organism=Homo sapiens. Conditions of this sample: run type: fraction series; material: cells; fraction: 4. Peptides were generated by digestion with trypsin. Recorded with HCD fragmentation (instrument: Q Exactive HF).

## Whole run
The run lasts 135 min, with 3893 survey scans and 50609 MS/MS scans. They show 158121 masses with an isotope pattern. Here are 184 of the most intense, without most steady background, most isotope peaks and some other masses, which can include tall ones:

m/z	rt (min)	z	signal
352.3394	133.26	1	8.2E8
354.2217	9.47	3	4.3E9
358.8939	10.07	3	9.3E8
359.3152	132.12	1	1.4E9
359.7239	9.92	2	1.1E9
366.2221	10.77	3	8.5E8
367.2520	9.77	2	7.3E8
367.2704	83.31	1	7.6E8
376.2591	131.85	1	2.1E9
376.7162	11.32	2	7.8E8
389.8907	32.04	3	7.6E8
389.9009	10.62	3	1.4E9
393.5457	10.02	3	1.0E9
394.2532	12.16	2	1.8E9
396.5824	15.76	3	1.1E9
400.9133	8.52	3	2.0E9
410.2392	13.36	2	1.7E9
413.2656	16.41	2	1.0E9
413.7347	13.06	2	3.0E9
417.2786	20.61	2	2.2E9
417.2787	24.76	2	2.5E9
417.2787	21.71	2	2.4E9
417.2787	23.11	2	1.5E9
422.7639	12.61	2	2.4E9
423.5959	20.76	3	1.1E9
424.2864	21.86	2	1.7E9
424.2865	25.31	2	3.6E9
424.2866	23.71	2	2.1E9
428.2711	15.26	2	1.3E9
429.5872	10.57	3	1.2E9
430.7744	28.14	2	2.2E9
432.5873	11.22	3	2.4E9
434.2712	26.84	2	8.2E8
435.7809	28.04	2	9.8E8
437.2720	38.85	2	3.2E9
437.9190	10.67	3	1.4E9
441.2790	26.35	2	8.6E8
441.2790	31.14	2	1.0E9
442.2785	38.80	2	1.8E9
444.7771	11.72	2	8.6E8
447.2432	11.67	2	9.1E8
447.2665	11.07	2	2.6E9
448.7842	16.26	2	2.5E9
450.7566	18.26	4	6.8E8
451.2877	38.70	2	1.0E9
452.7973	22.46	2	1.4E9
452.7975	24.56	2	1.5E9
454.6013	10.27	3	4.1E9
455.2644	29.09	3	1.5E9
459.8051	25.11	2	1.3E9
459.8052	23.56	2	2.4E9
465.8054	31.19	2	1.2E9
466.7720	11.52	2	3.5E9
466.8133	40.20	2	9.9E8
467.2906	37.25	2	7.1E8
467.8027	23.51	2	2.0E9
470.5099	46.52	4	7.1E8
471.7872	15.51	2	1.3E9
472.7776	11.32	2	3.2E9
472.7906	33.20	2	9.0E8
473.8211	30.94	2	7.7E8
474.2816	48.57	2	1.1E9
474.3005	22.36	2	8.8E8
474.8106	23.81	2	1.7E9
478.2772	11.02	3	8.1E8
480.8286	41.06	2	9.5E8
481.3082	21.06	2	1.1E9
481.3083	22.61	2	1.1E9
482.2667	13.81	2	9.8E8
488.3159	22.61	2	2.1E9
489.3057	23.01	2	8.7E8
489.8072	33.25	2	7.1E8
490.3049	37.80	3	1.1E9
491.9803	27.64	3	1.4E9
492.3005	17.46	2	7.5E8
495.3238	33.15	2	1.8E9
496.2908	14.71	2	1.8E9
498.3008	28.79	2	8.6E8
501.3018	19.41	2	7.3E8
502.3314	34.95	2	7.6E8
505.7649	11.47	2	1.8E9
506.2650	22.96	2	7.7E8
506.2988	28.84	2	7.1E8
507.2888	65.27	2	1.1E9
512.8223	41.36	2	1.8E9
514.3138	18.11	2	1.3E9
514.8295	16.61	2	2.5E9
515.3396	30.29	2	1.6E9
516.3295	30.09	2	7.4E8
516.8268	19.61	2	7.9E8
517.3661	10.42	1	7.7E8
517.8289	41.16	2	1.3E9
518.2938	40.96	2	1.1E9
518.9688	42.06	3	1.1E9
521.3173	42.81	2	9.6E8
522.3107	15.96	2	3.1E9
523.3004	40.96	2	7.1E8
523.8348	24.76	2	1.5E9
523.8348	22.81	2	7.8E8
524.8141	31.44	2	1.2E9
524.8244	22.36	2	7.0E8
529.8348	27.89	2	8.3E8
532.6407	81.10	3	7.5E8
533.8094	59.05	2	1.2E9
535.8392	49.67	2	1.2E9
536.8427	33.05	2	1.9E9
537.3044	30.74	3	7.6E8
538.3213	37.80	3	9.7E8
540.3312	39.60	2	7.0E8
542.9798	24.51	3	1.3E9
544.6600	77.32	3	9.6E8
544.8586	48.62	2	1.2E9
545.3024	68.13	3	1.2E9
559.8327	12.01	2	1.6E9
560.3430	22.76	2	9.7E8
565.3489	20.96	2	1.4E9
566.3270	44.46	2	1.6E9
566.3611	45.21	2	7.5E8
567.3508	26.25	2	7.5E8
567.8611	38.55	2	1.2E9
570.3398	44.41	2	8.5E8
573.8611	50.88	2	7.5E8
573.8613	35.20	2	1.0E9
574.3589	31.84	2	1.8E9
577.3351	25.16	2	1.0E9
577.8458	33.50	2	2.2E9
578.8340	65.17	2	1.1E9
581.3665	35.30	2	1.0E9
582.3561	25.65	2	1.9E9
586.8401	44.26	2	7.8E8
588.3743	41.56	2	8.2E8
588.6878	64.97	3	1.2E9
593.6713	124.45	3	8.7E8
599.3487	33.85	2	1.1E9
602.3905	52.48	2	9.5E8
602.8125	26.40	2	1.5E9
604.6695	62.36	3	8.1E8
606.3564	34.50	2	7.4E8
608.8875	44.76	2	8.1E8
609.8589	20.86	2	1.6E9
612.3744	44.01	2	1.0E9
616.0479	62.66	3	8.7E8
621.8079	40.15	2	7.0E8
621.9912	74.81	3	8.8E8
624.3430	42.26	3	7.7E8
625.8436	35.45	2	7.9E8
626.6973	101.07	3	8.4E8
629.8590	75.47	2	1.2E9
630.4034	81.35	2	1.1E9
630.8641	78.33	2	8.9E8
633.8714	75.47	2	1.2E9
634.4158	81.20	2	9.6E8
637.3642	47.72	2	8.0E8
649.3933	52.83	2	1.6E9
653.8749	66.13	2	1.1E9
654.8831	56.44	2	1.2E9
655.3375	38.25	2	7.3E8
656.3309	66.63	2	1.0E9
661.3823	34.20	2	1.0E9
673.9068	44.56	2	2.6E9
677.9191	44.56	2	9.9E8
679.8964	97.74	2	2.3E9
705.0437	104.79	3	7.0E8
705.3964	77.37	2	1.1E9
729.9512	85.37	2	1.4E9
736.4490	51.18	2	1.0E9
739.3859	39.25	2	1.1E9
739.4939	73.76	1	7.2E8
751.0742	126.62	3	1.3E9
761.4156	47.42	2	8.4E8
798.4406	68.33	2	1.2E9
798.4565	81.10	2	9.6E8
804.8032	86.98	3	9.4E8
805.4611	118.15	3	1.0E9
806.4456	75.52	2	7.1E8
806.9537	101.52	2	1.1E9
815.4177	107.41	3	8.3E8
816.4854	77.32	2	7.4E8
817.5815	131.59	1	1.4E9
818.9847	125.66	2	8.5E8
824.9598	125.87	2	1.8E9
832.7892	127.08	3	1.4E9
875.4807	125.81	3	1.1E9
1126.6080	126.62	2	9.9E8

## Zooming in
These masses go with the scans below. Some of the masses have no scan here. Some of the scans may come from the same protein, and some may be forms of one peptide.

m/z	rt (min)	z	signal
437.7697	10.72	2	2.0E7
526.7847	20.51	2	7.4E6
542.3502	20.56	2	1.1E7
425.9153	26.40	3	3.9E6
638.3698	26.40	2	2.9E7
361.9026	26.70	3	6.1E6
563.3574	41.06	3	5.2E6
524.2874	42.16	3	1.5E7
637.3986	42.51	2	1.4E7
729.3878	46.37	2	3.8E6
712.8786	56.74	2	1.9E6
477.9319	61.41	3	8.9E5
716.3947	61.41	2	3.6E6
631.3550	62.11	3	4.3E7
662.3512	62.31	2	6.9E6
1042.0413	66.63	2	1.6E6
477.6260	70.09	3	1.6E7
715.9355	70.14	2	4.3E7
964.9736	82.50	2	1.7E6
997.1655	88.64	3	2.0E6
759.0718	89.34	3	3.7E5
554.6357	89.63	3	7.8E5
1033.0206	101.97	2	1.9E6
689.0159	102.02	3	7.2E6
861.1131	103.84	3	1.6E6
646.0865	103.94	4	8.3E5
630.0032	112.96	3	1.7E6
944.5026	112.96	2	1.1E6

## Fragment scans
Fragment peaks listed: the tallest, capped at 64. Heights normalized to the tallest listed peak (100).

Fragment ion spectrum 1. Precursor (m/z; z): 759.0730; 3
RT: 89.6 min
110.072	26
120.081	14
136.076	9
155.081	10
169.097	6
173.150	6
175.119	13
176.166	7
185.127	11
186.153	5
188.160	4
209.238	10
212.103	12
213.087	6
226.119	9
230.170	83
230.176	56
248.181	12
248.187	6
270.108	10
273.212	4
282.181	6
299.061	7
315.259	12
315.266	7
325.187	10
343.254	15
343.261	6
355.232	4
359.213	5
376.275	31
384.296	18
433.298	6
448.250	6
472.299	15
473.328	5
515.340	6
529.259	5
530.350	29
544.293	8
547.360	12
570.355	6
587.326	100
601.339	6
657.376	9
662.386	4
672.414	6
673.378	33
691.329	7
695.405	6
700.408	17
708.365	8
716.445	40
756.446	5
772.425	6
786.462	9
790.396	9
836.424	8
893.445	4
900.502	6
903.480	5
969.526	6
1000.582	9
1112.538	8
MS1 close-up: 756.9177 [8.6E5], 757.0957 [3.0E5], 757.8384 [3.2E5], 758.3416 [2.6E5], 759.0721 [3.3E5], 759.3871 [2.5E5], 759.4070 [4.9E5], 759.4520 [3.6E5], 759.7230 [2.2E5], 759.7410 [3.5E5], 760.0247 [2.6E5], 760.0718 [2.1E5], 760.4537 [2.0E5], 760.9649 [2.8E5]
Candidate peptides:
1) [TMT6plex]-EAC[Carbamidomethyl]TVLGEGGDSGGLIPGK[TMT6plex]: 0.90
Annotation:
230.170,whole tag
359.213,b1
376.275,y1
433.298,y2
530.350,y3
691.329,b4
790.396,b5
903.480,b6

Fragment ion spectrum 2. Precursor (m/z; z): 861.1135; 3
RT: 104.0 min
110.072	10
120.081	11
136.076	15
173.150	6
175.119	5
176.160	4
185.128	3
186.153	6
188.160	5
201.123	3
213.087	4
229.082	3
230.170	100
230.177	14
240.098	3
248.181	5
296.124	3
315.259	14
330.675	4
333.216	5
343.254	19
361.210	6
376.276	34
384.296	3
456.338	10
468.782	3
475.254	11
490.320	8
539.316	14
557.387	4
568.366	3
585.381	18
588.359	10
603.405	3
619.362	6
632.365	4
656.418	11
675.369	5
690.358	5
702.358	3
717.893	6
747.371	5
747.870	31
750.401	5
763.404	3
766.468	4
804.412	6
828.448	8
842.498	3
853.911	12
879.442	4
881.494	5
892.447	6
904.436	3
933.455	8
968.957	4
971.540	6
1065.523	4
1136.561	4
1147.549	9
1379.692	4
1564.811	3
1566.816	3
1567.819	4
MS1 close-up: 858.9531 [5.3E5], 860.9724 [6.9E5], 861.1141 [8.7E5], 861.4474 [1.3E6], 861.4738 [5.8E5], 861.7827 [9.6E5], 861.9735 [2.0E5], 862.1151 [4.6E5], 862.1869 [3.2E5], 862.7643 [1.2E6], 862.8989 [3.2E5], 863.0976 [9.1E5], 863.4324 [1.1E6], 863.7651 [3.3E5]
Candidate peptides:
1) [TMT6plex]-MNLSEEVDLEDYVARPDK[TMT6plex]: 0.99
Annotation:
136.076,imm(Y)
230.170,whole tag
333.216,a1
361.210,b1
376.276,y1
475.254,b2
539.316,y7²⁺
588.359,y3
675.369,b4
717.893,y10²⁺
804.412,b5
933.455,b6
1147.549,b8
Apparently also in the isolation window: [TMT6plex]-ILEAWEMNEK[TMT6plex] [z=2] - b2 456.338, b3 585.381, y3 619.362, b4 656.418, y4 750.401, b5 842.498, y5 879.442, b6 971.540, y6 1065.523, y7 1136.561

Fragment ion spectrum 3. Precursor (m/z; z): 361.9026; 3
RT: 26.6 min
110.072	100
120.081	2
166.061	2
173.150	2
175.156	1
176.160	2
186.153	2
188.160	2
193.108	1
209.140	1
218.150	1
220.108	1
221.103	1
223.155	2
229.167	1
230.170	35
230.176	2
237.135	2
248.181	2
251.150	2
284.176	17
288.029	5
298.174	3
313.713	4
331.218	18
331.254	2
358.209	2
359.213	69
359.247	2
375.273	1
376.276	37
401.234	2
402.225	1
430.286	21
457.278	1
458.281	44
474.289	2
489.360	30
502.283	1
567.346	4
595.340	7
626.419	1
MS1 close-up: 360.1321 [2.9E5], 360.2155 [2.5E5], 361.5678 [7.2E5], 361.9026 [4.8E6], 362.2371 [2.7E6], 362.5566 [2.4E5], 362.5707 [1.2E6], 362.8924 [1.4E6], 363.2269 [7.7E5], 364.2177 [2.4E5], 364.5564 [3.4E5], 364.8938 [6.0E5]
Candidate peptides:
1) [TMT6plex]-GPGPGIK[TMT6plex]: 0.85
Annotation:
230.170,whole tag
313.713,y4-NH3²⁺
359.247,y1-NH3
376.276,y1
489.360,y2
567.346,a5
595.340,b5
626.419,y4-NH3

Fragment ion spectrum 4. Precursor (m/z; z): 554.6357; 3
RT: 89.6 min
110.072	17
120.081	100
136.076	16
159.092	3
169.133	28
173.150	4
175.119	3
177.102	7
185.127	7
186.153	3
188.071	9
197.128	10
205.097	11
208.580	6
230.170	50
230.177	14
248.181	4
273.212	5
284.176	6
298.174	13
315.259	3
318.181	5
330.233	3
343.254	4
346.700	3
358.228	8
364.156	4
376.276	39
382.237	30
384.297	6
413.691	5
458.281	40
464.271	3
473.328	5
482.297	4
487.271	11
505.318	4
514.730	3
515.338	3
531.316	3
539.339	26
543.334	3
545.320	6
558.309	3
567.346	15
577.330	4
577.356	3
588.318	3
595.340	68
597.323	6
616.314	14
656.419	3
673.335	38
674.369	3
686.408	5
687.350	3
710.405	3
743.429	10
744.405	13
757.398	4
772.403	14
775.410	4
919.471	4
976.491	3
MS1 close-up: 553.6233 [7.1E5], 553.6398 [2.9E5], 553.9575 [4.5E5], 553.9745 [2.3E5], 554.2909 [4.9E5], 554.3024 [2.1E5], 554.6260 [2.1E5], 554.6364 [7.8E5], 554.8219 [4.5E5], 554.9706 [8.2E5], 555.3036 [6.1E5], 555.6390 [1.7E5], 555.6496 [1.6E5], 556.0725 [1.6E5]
Candidate peptides:
1) [TMT6plex]-QEEGVFGFYK[TMT6plex]: 0.99
Annotation:
120.081,imm(F)
136.076,imm(Y)
230.170,whole tag
330.233,a1
358.228,b1
376.276,y1
487.271,b2
539.339,y2
588.318,y8²⁺
616.314,b3
673.335,b4
686.408,y3
743.429,y4
744.405,a5
772.403,b5
919.471,b6
976.491,b7

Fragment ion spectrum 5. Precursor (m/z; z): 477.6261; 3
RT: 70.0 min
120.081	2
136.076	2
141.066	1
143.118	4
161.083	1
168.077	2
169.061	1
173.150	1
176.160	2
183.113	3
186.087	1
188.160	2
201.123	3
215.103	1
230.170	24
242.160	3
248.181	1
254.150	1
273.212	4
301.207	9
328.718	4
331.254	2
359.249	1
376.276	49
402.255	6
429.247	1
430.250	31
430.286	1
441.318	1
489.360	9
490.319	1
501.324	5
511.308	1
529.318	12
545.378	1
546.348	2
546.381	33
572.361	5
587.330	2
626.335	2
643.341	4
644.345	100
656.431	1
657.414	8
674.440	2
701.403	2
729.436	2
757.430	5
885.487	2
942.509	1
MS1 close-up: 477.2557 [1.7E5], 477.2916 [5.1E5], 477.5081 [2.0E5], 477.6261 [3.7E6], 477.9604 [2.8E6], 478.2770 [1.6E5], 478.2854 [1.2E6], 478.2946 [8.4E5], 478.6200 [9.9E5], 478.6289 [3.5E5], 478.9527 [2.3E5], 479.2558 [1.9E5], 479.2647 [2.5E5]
Candidate peptides:
1) [TMT6plex]-AEVDLQGIK[TMT6plex]: 0.99
Annotation:
186.087,internal QG
215.103,internal VD
230.170,whole tag
273.212,a1
301.207,b1
359.249,y1-NH3
376.276,y1
402.255,a2
430.250,b2
489.360,y2
501.324,a3
511.308,b3-H2O
529.318,b3
546.381,y3
626.335,b4-H2O
644.345,b4
656.431,y4-H2O
657.414,y4-NH3
674.440,y4
729.436,a5
757.430,b5
885.487,b6
942.509,b7

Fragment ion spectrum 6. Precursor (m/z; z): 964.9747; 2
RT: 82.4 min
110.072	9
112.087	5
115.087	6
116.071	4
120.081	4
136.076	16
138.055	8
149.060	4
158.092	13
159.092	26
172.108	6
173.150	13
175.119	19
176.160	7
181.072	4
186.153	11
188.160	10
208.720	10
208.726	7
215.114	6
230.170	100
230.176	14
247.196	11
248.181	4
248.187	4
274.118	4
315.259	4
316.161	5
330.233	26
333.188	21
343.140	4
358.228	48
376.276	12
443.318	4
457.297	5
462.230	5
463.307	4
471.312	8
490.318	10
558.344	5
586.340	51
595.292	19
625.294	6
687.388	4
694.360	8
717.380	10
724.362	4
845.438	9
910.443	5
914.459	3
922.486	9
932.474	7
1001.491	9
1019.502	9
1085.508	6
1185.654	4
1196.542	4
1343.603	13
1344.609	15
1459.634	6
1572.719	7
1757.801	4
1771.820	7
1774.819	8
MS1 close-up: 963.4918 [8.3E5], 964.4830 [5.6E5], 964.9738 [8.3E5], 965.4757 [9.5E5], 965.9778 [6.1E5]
Candidate peptides:
1) [TMT6plex]-QLDMQSSWVYETGR: 0.99
Annotation:
112.087,imm(R-NH3)
136.076,imm(Y)
158.092,y1-NH3
159.092,imm(W)
175.119,y1
215.114,y2-NH3
230.170,whole tag
274.118,internal SW
316.161,y3-NH3
330.233,a1
333.188,y3
358.228,b1
443.318,a2
462.230,y4
471.312,b2
558.344,a3
586.340,b3
625.294,y5
717.380,b4
724.362,y6
845.438,b5
910.443,y7
914.459,b6-H2O
932.474,b6
1001.491,b7-H2O
1019.502,b7
1343.603,y11
1344.609,y11 M+1

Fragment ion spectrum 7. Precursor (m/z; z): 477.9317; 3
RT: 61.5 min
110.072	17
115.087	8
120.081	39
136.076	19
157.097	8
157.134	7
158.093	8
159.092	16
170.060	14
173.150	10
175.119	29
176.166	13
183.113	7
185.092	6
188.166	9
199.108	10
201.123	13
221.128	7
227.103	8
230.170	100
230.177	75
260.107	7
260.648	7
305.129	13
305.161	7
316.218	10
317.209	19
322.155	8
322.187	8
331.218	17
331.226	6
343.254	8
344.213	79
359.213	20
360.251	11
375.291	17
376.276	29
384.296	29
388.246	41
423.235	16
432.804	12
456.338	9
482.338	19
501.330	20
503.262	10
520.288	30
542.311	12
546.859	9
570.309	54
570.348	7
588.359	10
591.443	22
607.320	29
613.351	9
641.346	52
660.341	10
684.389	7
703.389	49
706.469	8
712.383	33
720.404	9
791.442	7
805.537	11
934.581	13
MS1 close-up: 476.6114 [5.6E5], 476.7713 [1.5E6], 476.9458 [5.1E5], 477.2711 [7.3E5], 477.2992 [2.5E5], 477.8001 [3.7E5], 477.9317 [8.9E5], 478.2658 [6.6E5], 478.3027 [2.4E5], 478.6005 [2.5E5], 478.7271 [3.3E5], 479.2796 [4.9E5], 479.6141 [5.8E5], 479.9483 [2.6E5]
Candidate peptides:
1) [TMT6plex]-NPEAALSPTFR: 0.99
Annotation:
120.081,imm(F)
158.093,y1-NH3
175.119,y1
230.170,whole tag
260.648,y4²⁺
305.161,y2-NH3
316.218,a1
322.187,y2
344.213,b1
423.235,y3
503.262,y4-NH3
520.288,y4
542.311,a3
570.309,b3
607.320,y5
613.351,a4
641.346,b4
684.389,a5
712.383,b5
720.404,y6
791.442,y7

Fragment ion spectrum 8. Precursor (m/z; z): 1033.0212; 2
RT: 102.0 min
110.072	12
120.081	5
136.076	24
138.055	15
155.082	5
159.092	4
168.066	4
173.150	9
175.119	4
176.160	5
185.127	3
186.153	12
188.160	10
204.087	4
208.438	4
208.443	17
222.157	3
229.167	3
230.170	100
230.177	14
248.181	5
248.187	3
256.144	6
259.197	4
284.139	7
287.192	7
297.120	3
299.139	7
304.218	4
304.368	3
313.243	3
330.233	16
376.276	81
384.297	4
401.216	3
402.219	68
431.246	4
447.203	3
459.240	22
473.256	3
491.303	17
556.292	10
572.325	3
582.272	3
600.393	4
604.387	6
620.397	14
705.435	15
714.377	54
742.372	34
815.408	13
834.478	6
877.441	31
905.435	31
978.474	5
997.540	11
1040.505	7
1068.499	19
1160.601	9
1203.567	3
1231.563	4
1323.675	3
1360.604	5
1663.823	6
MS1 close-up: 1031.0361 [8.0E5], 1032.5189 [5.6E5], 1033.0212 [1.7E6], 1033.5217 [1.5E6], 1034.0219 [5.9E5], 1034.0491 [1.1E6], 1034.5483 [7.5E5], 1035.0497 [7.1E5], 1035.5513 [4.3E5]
Candidate peptides:
1) [TMT6plex]-GDGPWYYYETIDK[TMT6plex]: 0.99
Annotation:
136.076,imm(Y)
155.082,internal GP
159.092,imm(W)
230.170,whole tag
256.144,internal PW-CO
259.197,a1
284.139,internal PW
287.192,b1
376.276,y1
402.219,b2
431.246,a3
447.203,internal PWY
459.240,b3
491.303,y2
556.292,b4
604.387,y3
705.435,y4
714.377,a5
742.372,b5
834.478,y5
877.441,a6
905.435,b6
997.540,y6
1040.505,a7
1068.499,b7
1160.601,y7
1203.567,a8
1231.563,b8
1323.675,y8
1360.604,b9
1663.823,y11

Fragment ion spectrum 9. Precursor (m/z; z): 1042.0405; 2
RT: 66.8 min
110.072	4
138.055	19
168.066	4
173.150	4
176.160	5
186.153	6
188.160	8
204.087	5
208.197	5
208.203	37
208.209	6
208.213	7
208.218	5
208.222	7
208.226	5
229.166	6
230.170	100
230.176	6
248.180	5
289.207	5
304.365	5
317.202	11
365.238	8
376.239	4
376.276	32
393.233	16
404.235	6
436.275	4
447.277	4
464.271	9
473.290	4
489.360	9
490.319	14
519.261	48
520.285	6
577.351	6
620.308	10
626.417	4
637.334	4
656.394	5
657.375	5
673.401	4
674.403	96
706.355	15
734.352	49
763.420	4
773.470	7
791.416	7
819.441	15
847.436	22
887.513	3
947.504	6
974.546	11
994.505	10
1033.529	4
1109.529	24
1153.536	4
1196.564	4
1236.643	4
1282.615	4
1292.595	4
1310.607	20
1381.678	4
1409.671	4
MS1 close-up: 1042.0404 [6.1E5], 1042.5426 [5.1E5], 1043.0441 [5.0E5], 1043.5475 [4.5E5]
Candidate peptides:
1) [TMT6plex]-SSDTNIFDSNVPSNK[TMT6plex]: 0.99
Annotation:
230.170,whole tag
289.207,a1
317.202,b1
376.239,a2
376.276,y1
404.235,b2
473.290,y2-NH3
490.319,y2
519.261,b3
577.351,y3
620.308,b4
656.394,y4-H2O
657.375,y4-NH3
674.403,y4
706.355,a5
734.352,b5
773.470,y5
819.441,a6
847.436,b6
887.513,y6
974.546,y7
994.505,b7
1033.529,precursor-NH3²⁺
1109.529,b8
1196.564,b9
1236.643,y9
1282.615,a10
1292.595,b10-H2O
1310.607,b10
1381.678,a11
1409.671,b11

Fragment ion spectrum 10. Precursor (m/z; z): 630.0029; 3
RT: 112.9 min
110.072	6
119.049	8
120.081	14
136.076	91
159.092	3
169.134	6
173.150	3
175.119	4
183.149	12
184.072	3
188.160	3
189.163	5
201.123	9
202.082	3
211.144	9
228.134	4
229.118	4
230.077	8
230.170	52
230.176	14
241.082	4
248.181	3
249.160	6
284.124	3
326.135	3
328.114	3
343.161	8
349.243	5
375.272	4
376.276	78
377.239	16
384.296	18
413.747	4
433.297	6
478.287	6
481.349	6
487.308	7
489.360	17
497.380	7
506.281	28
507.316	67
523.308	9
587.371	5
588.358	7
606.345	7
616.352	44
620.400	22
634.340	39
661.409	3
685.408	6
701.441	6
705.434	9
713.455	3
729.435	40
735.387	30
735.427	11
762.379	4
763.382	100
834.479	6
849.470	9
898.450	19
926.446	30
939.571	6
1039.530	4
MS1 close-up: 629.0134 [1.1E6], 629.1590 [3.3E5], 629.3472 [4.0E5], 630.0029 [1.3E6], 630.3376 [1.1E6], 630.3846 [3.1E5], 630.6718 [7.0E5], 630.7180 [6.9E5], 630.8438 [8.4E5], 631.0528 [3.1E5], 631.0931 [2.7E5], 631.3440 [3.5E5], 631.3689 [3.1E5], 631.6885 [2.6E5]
Candidate peptides:
1) [TMT6plex]-FEQEYLNDLMK[TMT6plex]: 0.99
Annotation:
120.081,imm(F)
136.076,imm(Y)
201.123,internal DL-CO
202.082,internal ND-CO
228.134,internal LN
229.118,internal DL
230.077,internal ND
230.170,whole tag
343.161,internal LND
349.243,a1
376.276,y1
377.239,b1
478.287,a2
506.281,b2
507.316,y2
606.345,a3
620.400,y3
634.340,b3
735.387,a4
735.427,y4
763.382,b4
849.470,y5
898.450,a5
926.446,b5
1039.530,b6

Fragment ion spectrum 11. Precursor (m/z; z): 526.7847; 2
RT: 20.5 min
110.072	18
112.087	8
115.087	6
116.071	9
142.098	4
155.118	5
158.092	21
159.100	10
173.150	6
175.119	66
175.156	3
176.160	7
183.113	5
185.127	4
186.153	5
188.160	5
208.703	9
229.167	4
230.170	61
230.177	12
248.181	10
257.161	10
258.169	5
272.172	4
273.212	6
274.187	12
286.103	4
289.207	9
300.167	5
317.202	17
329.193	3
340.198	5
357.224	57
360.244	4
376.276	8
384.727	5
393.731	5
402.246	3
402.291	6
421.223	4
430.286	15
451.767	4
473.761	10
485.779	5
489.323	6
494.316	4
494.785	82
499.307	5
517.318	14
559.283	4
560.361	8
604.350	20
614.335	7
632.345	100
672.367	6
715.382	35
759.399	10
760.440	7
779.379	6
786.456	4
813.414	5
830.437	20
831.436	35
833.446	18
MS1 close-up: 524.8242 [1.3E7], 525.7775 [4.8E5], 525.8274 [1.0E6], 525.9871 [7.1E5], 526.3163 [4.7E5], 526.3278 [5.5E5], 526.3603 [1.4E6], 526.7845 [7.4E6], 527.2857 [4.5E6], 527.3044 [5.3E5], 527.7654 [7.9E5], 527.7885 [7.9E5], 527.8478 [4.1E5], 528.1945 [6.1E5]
Candidate peptides:
1) [TMT6plex]-SLSDM[Oxidation]VR: 0.99
Annotation:
112.087,imm(R-NH3)
158.092,y1-NH3
175.119,y1
230.170,whole tag
257.161,y2-NH3
274.187,y2
289.207,a1
317.202,b1
357.224,y3-CH4SO
402.291,a2
421.223,y3
430.286,b2
489.323,a3
494.785,precursor-CH4SO²⁺
499.307,b3-H2O
517.318,b3
559.283,y5-CH4SO
604.350,a4
614.335,b4-H2O
632.345,b4
672.367,y6-CH4SO
715.382,b5-CH4SO
779.379,b5

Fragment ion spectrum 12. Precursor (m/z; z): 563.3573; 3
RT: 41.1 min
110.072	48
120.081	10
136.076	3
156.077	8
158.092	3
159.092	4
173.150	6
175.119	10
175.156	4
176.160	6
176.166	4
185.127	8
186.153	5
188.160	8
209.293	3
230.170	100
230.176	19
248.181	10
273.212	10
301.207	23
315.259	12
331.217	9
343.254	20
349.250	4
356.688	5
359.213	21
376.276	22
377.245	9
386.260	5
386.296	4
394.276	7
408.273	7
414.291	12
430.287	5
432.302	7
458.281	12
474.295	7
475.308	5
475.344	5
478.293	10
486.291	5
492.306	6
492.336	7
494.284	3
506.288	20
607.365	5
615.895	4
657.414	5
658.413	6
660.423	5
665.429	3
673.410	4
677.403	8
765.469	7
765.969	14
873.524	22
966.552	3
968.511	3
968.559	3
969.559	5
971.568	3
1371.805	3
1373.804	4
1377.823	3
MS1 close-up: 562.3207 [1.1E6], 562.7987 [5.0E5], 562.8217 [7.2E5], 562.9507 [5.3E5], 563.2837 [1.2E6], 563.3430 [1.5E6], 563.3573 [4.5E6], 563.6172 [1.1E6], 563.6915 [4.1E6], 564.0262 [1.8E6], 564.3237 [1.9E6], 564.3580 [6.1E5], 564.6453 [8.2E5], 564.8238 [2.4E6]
Candidate peptides:
1) [TMT6plex]-EVK[TMT6plex]PVDSVK[TMT6plex]: 0.99
Annotation:
230.170,whole tag
331.217,a1
359.213,b1
376.276,y1
408.273,b3²⁺
430.287,a2
458.281,b2
475.344,y2
607.365,b7²⁺
615.895,y7²⁺
665.429,y8²⁺
677.403,y4
873.524,y6

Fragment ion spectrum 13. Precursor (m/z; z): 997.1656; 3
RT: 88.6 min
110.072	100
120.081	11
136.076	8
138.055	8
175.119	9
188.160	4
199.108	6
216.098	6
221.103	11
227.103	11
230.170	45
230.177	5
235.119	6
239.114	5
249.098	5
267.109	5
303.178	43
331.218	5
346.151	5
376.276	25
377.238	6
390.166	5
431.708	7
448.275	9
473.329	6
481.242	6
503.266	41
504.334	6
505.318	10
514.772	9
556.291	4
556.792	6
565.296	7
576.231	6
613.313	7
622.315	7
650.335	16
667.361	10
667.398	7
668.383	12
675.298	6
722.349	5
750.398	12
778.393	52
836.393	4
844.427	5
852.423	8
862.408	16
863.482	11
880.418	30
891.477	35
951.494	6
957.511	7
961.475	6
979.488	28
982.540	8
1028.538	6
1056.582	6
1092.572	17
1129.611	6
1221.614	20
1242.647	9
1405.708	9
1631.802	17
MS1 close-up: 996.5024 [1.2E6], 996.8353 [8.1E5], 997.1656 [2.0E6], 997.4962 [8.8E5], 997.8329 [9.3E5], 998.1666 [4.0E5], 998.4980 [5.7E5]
Candidate peptides:
1) [TMT6plex]-FAC[Carbamidomethyl]NGTVIEHPEYGEVIQLQGDQR: 0.99
Annotation:
110.072,imm(H)
120.081,imm(F)
136.076,imm(Y)
175.119,y1
199.108,internal PE-CO
227.103,internal PE
230.170,whole tag
235.119,internal HP
239.114,internal EH-CO
249.098,internal EH-H2O
267.109,internal EH
303.178,y2
377.238,b1
390.166,internal PEY
448.275,b2
576.231,internal PEYGE
613.313,y11-NH3²⁺
675.298,internal PEYGEV
722.349,b4
844.427,y7
852.423,a6
862.408,b6-H2O
880.418,b6
951.494,a7
957.511,y8
961.475,b7-H2O
979.488,b7
1056.582,y9
1092.572,b8
1221.614,b9
1242.647,y11
1405.708,y12
1631.802,y14

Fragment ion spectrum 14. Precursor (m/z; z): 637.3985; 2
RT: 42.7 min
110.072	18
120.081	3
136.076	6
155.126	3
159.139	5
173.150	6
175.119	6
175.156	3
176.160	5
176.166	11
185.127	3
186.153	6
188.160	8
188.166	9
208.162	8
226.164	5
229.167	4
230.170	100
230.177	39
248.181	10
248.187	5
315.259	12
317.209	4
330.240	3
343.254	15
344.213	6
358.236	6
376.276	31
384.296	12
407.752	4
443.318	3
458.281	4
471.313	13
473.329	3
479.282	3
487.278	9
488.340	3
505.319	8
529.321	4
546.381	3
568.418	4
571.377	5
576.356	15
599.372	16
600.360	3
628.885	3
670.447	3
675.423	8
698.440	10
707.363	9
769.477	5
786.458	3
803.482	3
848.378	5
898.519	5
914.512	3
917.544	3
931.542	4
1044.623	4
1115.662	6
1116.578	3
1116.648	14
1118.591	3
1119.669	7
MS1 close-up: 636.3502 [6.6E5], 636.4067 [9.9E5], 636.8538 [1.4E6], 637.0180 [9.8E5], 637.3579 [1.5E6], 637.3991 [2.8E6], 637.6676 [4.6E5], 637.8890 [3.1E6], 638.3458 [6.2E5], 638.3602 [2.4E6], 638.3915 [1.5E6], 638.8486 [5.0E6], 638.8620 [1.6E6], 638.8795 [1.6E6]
Candidate peptides:
1) [TMT6plex]-LQQVAEK[TMT6plex]: 0.99
Annotation:
230.170,whole tag
315.259,a1
343.254,b1
376.276,y1
443.318,a2
471.313,b2
505.319,y2
571.377,a3
576.356,y3
599.372,b3
628.885,precursor-NH3²⁺
670.447,a4
675.423,y4
698.440,b4
769.477,b5
786.458,y5-NH3
803.482,y5
898.519,b6
914.512,y6-NH3
931.542,y6

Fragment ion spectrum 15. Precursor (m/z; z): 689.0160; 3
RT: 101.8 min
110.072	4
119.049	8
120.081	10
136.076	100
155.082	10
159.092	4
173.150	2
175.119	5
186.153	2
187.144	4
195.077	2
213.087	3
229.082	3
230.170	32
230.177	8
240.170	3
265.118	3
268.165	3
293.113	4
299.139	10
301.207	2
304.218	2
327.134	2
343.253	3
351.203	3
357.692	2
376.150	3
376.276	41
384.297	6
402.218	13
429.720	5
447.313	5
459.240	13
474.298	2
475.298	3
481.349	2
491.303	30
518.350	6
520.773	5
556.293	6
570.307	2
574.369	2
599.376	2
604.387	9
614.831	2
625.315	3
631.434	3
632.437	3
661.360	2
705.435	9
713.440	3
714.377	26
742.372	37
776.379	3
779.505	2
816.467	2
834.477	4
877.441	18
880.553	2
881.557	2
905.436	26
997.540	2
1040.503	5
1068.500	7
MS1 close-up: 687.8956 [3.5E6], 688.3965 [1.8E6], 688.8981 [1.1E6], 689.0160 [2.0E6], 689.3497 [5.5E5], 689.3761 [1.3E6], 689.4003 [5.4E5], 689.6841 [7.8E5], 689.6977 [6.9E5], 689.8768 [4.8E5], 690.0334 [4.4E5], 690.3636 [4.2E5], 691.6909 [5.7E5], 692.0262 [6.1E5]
Same neutral mass as scan 8, at another charge and at about the same time. The peaks in common include scan 8's b6, b7, y1, y2, y3, y4, y5 and y6.
Candidate peptides:
1) [TMT6plex]-GDGPWYYYETIDK[TMT6plex]: 0.99
Annotation:
136.076,imm(Y)
155.082,internal GP
159.092,imm(W)
230.170,whole tag
265.118,internal YE-CO
293.113,internal YE
299.139,internal YY-CO
327.134,internal YY
376.276,y1
402.218,b2
459.240,b3
491.303,y2
556.293,b4
604.387,y3
705.435,y4
714.377,a5
742.372,b5
816.467,y5-H2O
834.477,y5
877.441,a6
905.436,b6
997.540,y6
1040.503,a7
1068.500,b7

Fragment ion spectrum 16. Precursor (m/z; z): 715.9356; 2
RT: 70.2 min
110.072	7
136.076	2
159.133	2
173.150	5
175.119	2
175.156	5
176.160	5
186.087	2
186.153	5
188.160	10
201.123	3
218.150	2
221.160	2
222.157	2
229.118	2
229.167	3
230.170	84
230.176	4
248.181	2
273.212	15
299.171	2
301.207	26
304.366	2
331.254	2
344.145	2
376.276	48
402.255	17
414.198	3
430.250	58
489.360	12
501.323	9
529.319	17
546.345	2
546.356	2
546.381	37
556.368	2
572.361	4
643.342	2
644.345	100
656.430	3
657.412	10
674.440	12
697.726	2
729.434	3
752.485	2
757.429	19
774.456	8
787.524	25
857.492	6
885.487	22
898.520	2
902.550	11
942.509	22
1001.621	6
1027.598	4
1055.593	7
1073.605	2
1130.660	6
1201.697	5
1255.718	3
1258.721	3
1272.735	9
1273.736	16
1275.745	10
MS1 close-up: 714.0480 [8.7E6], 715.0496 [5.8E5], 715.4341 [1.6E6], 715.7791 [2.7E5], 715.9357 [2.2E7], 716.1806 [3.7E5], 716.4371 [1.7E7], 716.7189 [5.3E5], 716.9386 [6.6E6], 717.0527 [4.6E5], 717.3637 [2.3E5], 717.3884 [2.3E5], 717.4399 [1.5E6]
The same neutral mass as scan 5, at another charge and at about the same time. Recurring here: scan 5's b4, b5, b6, b7, y1, y2, y3 and y4.
Candidate peptides:
1) [TMT6plex]-AEVDLQGIK[TMT6plex]: 0.99
Annotation:
186.087,internal QG
201.123,internal EV-CO
229.118,internal EV
230.170,whole tag
273.212,a1
299.171,internal LQG
301.207,b1
344.145,internal EVD
376.276,y1
402.255,a2
414.198,internal DLQG
430.250,b2
489.360,y2
529.319,b3
546.381,y3
644.345,b4
656.430,y4-H2O
657.412,y4-NH3
674.440,y4
729.434,a5
757.429,b5
787.524,y5
857.492,a6
885.487,b6
902.550,y6
942.509,b7
1001.621,y7
1027.598,a8
1055.593,b8
1130.660,y8

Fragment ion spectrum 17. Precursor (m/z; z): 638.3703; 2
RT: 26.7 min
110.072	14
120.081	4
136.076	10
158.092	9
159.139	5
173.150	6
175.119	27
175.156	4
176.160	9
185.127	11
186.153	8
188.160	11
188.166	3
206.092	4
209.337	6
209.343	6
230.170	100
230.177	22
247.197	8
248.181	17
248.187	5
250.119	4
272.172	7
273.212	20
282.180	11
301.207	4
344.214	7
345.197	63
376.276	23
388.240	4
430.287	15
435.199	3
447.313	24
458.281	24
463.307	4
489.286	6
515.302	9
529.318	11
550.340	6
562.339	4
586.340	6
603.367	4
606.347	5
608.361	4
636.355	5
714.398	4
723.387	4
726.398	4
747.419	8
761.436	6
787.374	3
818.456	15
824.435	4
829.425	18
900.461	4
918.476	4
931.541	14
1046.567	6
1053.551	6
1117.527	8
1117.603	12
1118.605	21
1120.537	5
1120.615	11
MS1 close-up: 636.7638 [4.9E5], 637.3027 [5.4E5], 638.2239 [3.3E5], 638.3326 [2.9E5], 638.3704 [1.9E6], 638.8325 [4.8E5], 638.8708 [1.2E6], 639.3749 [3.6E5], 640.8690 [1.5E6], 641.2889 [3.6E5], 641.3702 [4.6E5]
Candidate peptides:
1) [TMT6plex]-DLAGQDAK[TMT6plex]: 0.99
Annotation:
230.170,whole tag
345.197,b1
376.276,y1
430.287,a2
447.313,y2
458.281,b2
529.318,b3
562.339,y3
586.340,b4
714.398,b5
747.419,y5
818.456,y6
829.425,b6
900.461,b7
931.541,y7
Apparently also in the isolation window: [TMT6plex]-DLGPNSSK[TMT6plex] [z=2] - y2 463.307, b3 515.302, y3 550.340, b5 726.398, y5 761.436

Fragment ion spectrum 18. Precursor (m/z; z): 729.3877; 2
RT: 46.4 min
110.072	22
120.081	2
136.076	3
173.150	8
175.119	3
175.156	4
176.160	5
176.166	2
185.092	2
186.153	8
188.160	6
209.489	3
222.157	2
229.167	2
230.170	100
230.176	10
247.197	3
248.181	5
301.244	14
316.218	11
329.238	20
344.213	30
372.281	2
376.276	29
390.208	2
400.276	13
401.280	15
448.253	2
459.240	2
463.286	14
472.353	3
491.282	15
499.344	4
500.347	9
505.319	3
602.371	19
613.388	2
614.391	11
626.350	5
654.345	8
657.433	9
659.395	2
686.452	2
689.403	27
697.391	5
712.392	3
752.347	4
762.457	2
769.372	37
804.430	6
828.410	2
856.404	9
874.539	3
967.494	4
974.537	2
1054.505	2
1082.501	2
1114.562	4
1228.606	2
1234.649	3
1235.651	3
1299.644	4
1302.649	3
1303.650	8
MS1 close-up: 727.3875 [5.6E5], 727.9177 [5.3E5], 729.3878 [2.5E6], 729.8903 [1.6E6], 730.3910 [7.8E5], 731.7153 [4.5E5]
Candidate peptides:
1) [TMT6plex]-NFYDSPEK[TMT6plex]: 0.99
Annotation:
120.081,imm(F)
136.076,imm(Y)
185.092,internal SP
230.170,whole tag
316.218,a1
344.213,b1
376.276,y1
463.286,a2
491.282,b2
505.319,y2
602.371,y3
626.350,a3
654.345,b3
689.403,y4
752.347,b4-NH3
769.372,b4
804.430,y5
828.410,a5
856.404,b5
967.494,y6
1054.505,a7
1082.501,b7
1114.562,y7

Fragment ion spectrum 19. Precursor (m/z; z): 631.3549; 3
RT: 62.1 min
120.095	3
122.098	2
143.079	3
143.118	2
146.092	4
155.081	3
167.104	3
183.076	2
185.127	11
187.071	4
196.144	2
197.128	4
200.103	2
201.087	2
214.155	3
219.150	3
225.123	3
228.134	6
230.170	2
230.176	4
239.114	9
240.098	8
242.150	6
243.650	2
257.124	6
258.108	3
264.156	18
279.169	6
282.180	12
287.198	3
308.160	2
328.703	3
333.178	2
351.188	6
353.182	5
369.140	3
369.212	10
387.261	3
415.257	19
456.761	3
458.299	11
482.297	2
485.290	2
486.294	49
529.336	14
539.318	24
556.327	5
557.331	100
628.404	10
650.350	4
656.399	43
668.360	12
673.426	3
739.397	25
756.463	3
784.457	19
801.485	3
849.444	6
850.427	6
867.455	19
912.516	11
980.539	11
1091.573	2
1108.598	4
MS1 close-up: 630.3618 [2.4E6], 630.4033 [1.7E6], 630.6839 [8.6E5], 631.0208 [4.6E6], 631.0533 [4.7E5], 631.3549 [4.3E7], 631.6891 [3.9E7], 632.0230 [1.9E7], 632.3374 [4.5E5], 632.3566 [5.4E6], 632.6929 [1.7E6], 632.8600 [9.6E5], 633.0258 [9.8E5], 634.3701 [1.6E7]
Candidate peptides: unknown

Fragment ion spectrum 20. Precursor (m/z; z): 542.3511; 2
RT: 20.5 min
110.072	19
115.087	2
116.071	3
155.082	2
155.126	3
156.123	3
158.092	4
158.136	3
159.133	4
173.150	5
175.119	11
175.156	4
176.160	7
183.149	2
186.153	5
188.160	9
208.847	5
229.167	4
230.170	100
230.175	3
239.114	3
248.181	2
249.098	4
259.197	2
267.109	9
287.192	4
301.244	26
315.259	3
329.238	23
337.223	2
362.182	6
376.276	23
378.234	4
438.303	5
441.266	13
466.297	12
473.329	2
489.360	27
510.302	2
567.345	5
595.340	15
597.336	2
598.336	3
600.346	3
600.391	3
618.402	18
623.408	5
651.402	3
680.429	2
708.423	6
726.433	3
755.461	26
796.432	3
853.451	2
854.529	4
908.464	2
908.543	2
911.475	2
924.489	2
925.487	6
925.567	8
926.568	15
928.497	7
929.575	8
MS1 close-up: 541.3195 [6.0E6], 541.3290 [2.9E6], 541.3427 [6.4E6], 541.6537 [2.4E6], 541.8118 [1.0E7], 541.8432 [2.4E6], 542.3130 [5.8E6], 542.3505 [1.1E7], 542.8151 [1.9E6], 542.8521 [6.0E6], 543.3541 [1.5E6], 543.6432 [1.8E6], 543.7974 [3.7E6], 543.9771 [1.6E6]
The same neutral mass as scan 3, at another charge, but 6 min earlier. Recurring here: that scan's b5, y1 and y2.
Candidate peptides:
1) [TMT6plex]-GPGPGIK[TMT6plex]: 0.80
Annotation:
230.170,whole tag
259.197,a1
287.192,b1
376.276,y1
441.266,b3
489.360,y2
567.345,a5
595.340,b5
680.429,a6
708.423,b6

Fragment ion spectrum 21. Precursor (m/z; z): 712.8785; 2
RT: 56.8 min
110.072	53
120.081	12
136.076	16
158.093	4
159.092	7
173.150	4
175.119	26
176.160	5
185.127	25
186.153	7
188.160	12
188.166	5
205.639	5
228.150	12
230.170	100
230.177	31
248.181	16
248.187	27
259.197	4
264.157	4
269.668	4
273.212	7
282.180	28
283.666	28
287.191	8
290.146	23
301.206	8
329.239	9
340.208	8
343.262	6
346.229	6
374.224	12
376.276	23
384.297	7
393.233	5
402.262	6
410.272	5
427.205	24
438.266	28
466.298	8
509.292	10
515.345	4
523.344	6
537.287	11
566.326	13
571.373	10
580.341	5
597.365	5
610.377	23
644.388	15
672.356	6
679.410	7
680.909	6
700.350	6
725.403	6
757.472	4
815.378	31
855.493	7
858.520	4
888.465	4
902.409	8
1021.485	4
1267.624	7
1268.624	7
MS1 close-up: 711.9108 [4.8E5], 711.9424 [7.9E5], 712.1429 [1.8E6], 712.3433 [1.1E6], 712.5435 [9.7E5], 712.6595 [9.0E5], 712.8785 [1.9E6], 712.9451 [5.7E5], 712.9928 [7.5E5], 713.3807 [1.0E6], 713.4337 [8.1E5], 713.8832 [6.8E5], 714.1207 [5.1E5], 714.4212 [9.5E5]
Candidate peptides:
1) [TMT6plex]-GSYYDSFK[TMT6plex]: 0.99
Annotation:
120.081,imm(F)
136.076,imm(Y)
230.170,whole tag
259.197,a1
287.191,b1
346.229,a2
374.224,b2
376.276,y1
509.292,a3
523.344,y2
537.287,b3
610.377,y3
672.356,a4
700.350,b4
725.403,y4
815.378,b5
888.465,y5
902.409,b6

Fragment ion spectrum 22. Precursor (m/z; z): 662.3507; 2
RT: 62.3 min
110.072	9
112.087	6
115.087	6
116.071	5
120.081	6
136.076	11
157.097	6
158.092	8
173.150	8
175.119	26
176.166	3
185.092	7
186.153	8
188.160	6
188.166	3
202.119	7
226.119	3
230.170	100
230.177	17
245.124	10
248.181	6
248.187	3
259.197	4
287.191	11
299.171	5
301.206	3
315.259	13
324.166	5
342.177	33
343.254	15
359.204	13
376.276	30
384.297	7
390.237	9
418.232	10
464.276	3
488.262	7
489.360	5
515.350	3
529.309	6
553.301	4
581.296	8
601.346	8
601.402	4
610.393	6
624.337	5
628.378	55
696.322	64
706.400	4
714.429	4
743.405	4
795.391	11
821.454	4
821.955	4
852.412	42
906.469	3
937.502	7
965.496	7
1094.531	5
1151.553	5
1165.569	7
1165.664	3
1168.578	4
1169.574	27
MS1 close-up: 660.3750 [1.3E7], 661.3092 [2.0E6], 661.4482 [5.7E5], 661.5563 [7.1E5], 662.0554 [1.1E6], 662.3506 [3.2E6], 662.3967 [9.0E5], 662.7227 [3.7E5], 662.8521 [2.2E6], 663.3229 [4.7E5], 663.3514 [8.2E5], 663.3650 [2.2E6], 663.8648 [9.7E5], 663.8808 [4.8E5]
Candidate peptides:
1) [TMT6plex]-GMYDVGLPSR: 0.99
Annotation:
112.087,imm(R-NH3)
136.076,imm(Y)
157.097,internal VG
158.092,y1-NH3
175.119,y1
185.092,internal PS
230.170,whole tag
245.124,y2-NH3
259.197,a1
287.191,b1
342.177,y3-NH3
359.204,y3
390.237,a2
418.232,b2
529.309,y5
553.301,a3
581.296,b3
628.378,y6
696.322,b4
743.405,y7
795.391,b5
852.412,b6
906.469,y8
937.502,a7
965.496,b7

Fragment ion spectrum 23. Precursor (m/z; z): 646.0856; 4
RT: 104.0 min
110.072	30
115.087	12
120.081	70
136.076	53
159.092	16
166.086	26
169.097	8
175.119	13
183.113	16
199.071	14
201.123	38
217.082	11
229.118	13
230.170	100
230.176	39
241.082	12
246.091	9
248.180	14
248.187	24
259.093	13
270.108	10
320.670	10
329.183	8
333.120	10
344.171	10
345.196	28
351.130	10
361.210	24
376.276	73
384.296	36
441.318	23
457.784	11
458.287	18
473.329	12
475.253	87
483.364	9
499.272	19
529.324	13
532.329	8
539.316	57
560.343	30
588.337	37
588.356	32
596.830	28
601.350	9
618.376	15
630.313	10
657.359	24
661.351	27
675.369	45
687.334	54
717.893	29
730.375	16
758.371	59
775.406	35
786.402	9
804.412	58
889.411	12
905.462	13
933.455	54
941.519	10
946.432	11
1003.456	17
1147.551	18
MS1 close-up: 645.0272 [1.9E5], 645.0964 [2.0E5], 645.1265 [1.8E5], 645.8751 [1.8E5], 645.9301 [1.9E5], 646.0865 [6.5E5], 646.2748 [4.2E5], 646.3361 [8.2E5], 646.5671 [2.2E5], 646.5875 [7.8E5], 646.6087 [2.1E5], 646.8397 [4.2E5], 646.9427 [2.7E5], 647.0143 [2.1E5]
Same neutral mass as scan 2, in a different charge state and at about the same time. The peaks in common include that scan's b4, b5, b6, b8, y1, y3, y7²⁺ and y10²⁺.
Candidate peptides:
1) [TMT6plex]-MNLSEEVDLEDYVARPDK[TMT6plex]: 0.99
Annotation:
136.076,imm(Y)
183.113,internal LS-H2O
199.071,internal SE-H2O
201.123,internal LS
217.082,internal SE
229.118,internal EV
230.170,whole tag
241.082,internal EE-H2O
259.093,internal EE
361.210,b1
376.276,y1
457.784,y6²⁺
475.253,b2
539.316,y7²⁺
560.343,a3
588.337,b3
588.356,y3
596.830,y8²⁺
657.359,b4-H2O
661.351,y9²⁺
675.369,b4
717.893,y10²⁺
775.406,y11²⁺
786.402,b5-H2O
804.412,b5
905.462,a6
933.455,b6
1147.551,b8

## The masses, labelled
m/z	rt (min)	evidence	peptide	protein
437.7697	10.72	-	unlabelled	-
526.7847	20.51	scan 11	[TMT6plex]-SLSDM[Oxidation]VR	ANXA13
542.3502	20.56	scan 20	[TMT6plex]-GPGPGIK[TMT6plex] (uncertain)	ST6GAL1, if the peptide is right
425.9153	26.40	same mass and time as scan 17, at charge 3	[TMT6plex]-DLAGQDAK[TMT6plex]	ANXA13
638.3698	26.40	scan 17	[TMT6plex]-DLAGQDAK[TMT6plex]	ANXA13
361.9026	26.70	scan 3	[TMT6plex]-GPGPGIK[TMT6plex]	ST6GAL1
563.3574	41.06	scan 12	[TMT6plex]-EVK[TMT6plex]PVDSVK[TMT6plex]	LY75
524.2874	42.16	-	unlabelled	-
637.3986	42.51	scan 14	[TMT6plex]-LQQVAEK[TMT6plex]	UAP1
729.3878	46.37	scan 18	[TMT6plex]-NFYDSPEK[TMT6plex]	NDUFB5
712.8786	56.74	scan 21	[TMT6plex]-GSYYDSFK[TMT6plex]	ST6GAL1
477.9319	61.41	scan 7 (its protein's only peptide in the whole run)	[TMT6plex]-NPEAALSPTFR	METTL3 (rests on one peptide)
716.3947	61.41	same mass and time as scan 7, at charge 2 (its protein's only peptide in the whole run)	[TMT6plex]-NPEAALSPTFR	METTL3 (rests on one peptide)
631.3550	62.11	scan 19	unlabelled	-
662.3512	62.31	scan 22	[TMT6plex]-GMYDVGLPSR	UAP1
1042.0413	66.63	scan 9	[TMT6plex]-SSDTNIFDSNVPSNK[TMT6plex]	ZC3H14
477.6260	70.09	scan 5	[TMT6plex]-AEVDLQGIK[TMT6plex]	ANXA13
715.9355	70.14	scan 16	[TMT6plex]-AEVDLQGIK[TMT6plex]	ANXA13
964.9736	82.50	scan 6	[TMT6plex]-QLDMQSSWVYETGR	ZC3H14
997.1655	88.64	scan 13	[TMT6plex]-FAC[Carbamidomethyl]NGTVIEHPEYGEVIQLQGDQR	EIF1 (or a close relative)
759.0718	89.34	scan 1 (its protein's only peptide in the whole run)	[TMT6plex]-EAC[Carbamidomethyl]TVLGEGGDSGGLIPGK[TMT6plex]	HEATR5B (rests on one peptide)
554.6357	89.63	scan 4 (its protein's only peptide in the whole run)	[TMT6plex]-QEEGVFGFYK[TMT6plex]	SLC25A46 (rests on one peptide)
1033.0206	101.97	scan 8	[TMT6plex]-GDGPWYYYETIDK[TMT6plex]	NDUFB5
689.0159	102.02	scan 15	[TMT6plex]-GDGPWYYYETIDK[TMT6plex]	NDUFB5
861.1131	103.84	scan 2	[TMT6plex]-MNLSEEVDLEDYVARPDK[TMT6plex]	PSMC4
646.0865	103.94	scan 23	[TMT6plex]-MNLSEEVDLEDYVARPDK[TMT6plex]	PSMC4
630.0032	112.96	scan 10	[TMT6plex]-FEQEYLNDLMK[TMT6plex]	LY75
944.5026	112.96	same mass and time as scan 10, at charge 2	[TMT6plex]-FEQEYLNDLMK[TMT6plex]	LY75

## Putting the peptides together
- Scans 3 and 21: 2 peptides of Beta-galactoside alpha-2,6-sialyltransferase 1 (ST6GAL1, P15907). These scans cover residues 32-39 and 128-134 of its 406 residues. Scan 20 may belong here too.
- Scans 5, 11, 16 and 17: 3 peptides of Annexin A13 (ANXA13, P27216). These scans cover residues 169-176, 276-284 and 294-300 of its 316 residues.
- Scans 6 and 9: 2 peptides of Zinc finger CCCH domain-containing protein 14 (ZC3H14, Q6PJT7). These scans cover residues 85-99 and 246-259 of its 736 residues.
- Scans 8, 15 and 18: 2 peptides of NADH dehydrogenase [ubiquinone] 1 beta subcomplex subunit 5, mitochondrial (NDUFB5, O43674). These scans cover residues 124-131 and 164-176 of its 189 residues.
- Scans 10 and 12: 2 peptides of Lymphocyte antigen 75 (LY75, O60449). These scans cover residues 536-546 and 1230-1238 of its 1722 residues.
- Scans 14 and 22: 2 peptides of UDP-N-acetylhexosamine pyrophosphorylase (UAP1, Q16222). These scans cover residues 123-132 and 146-152 of its 522 residues.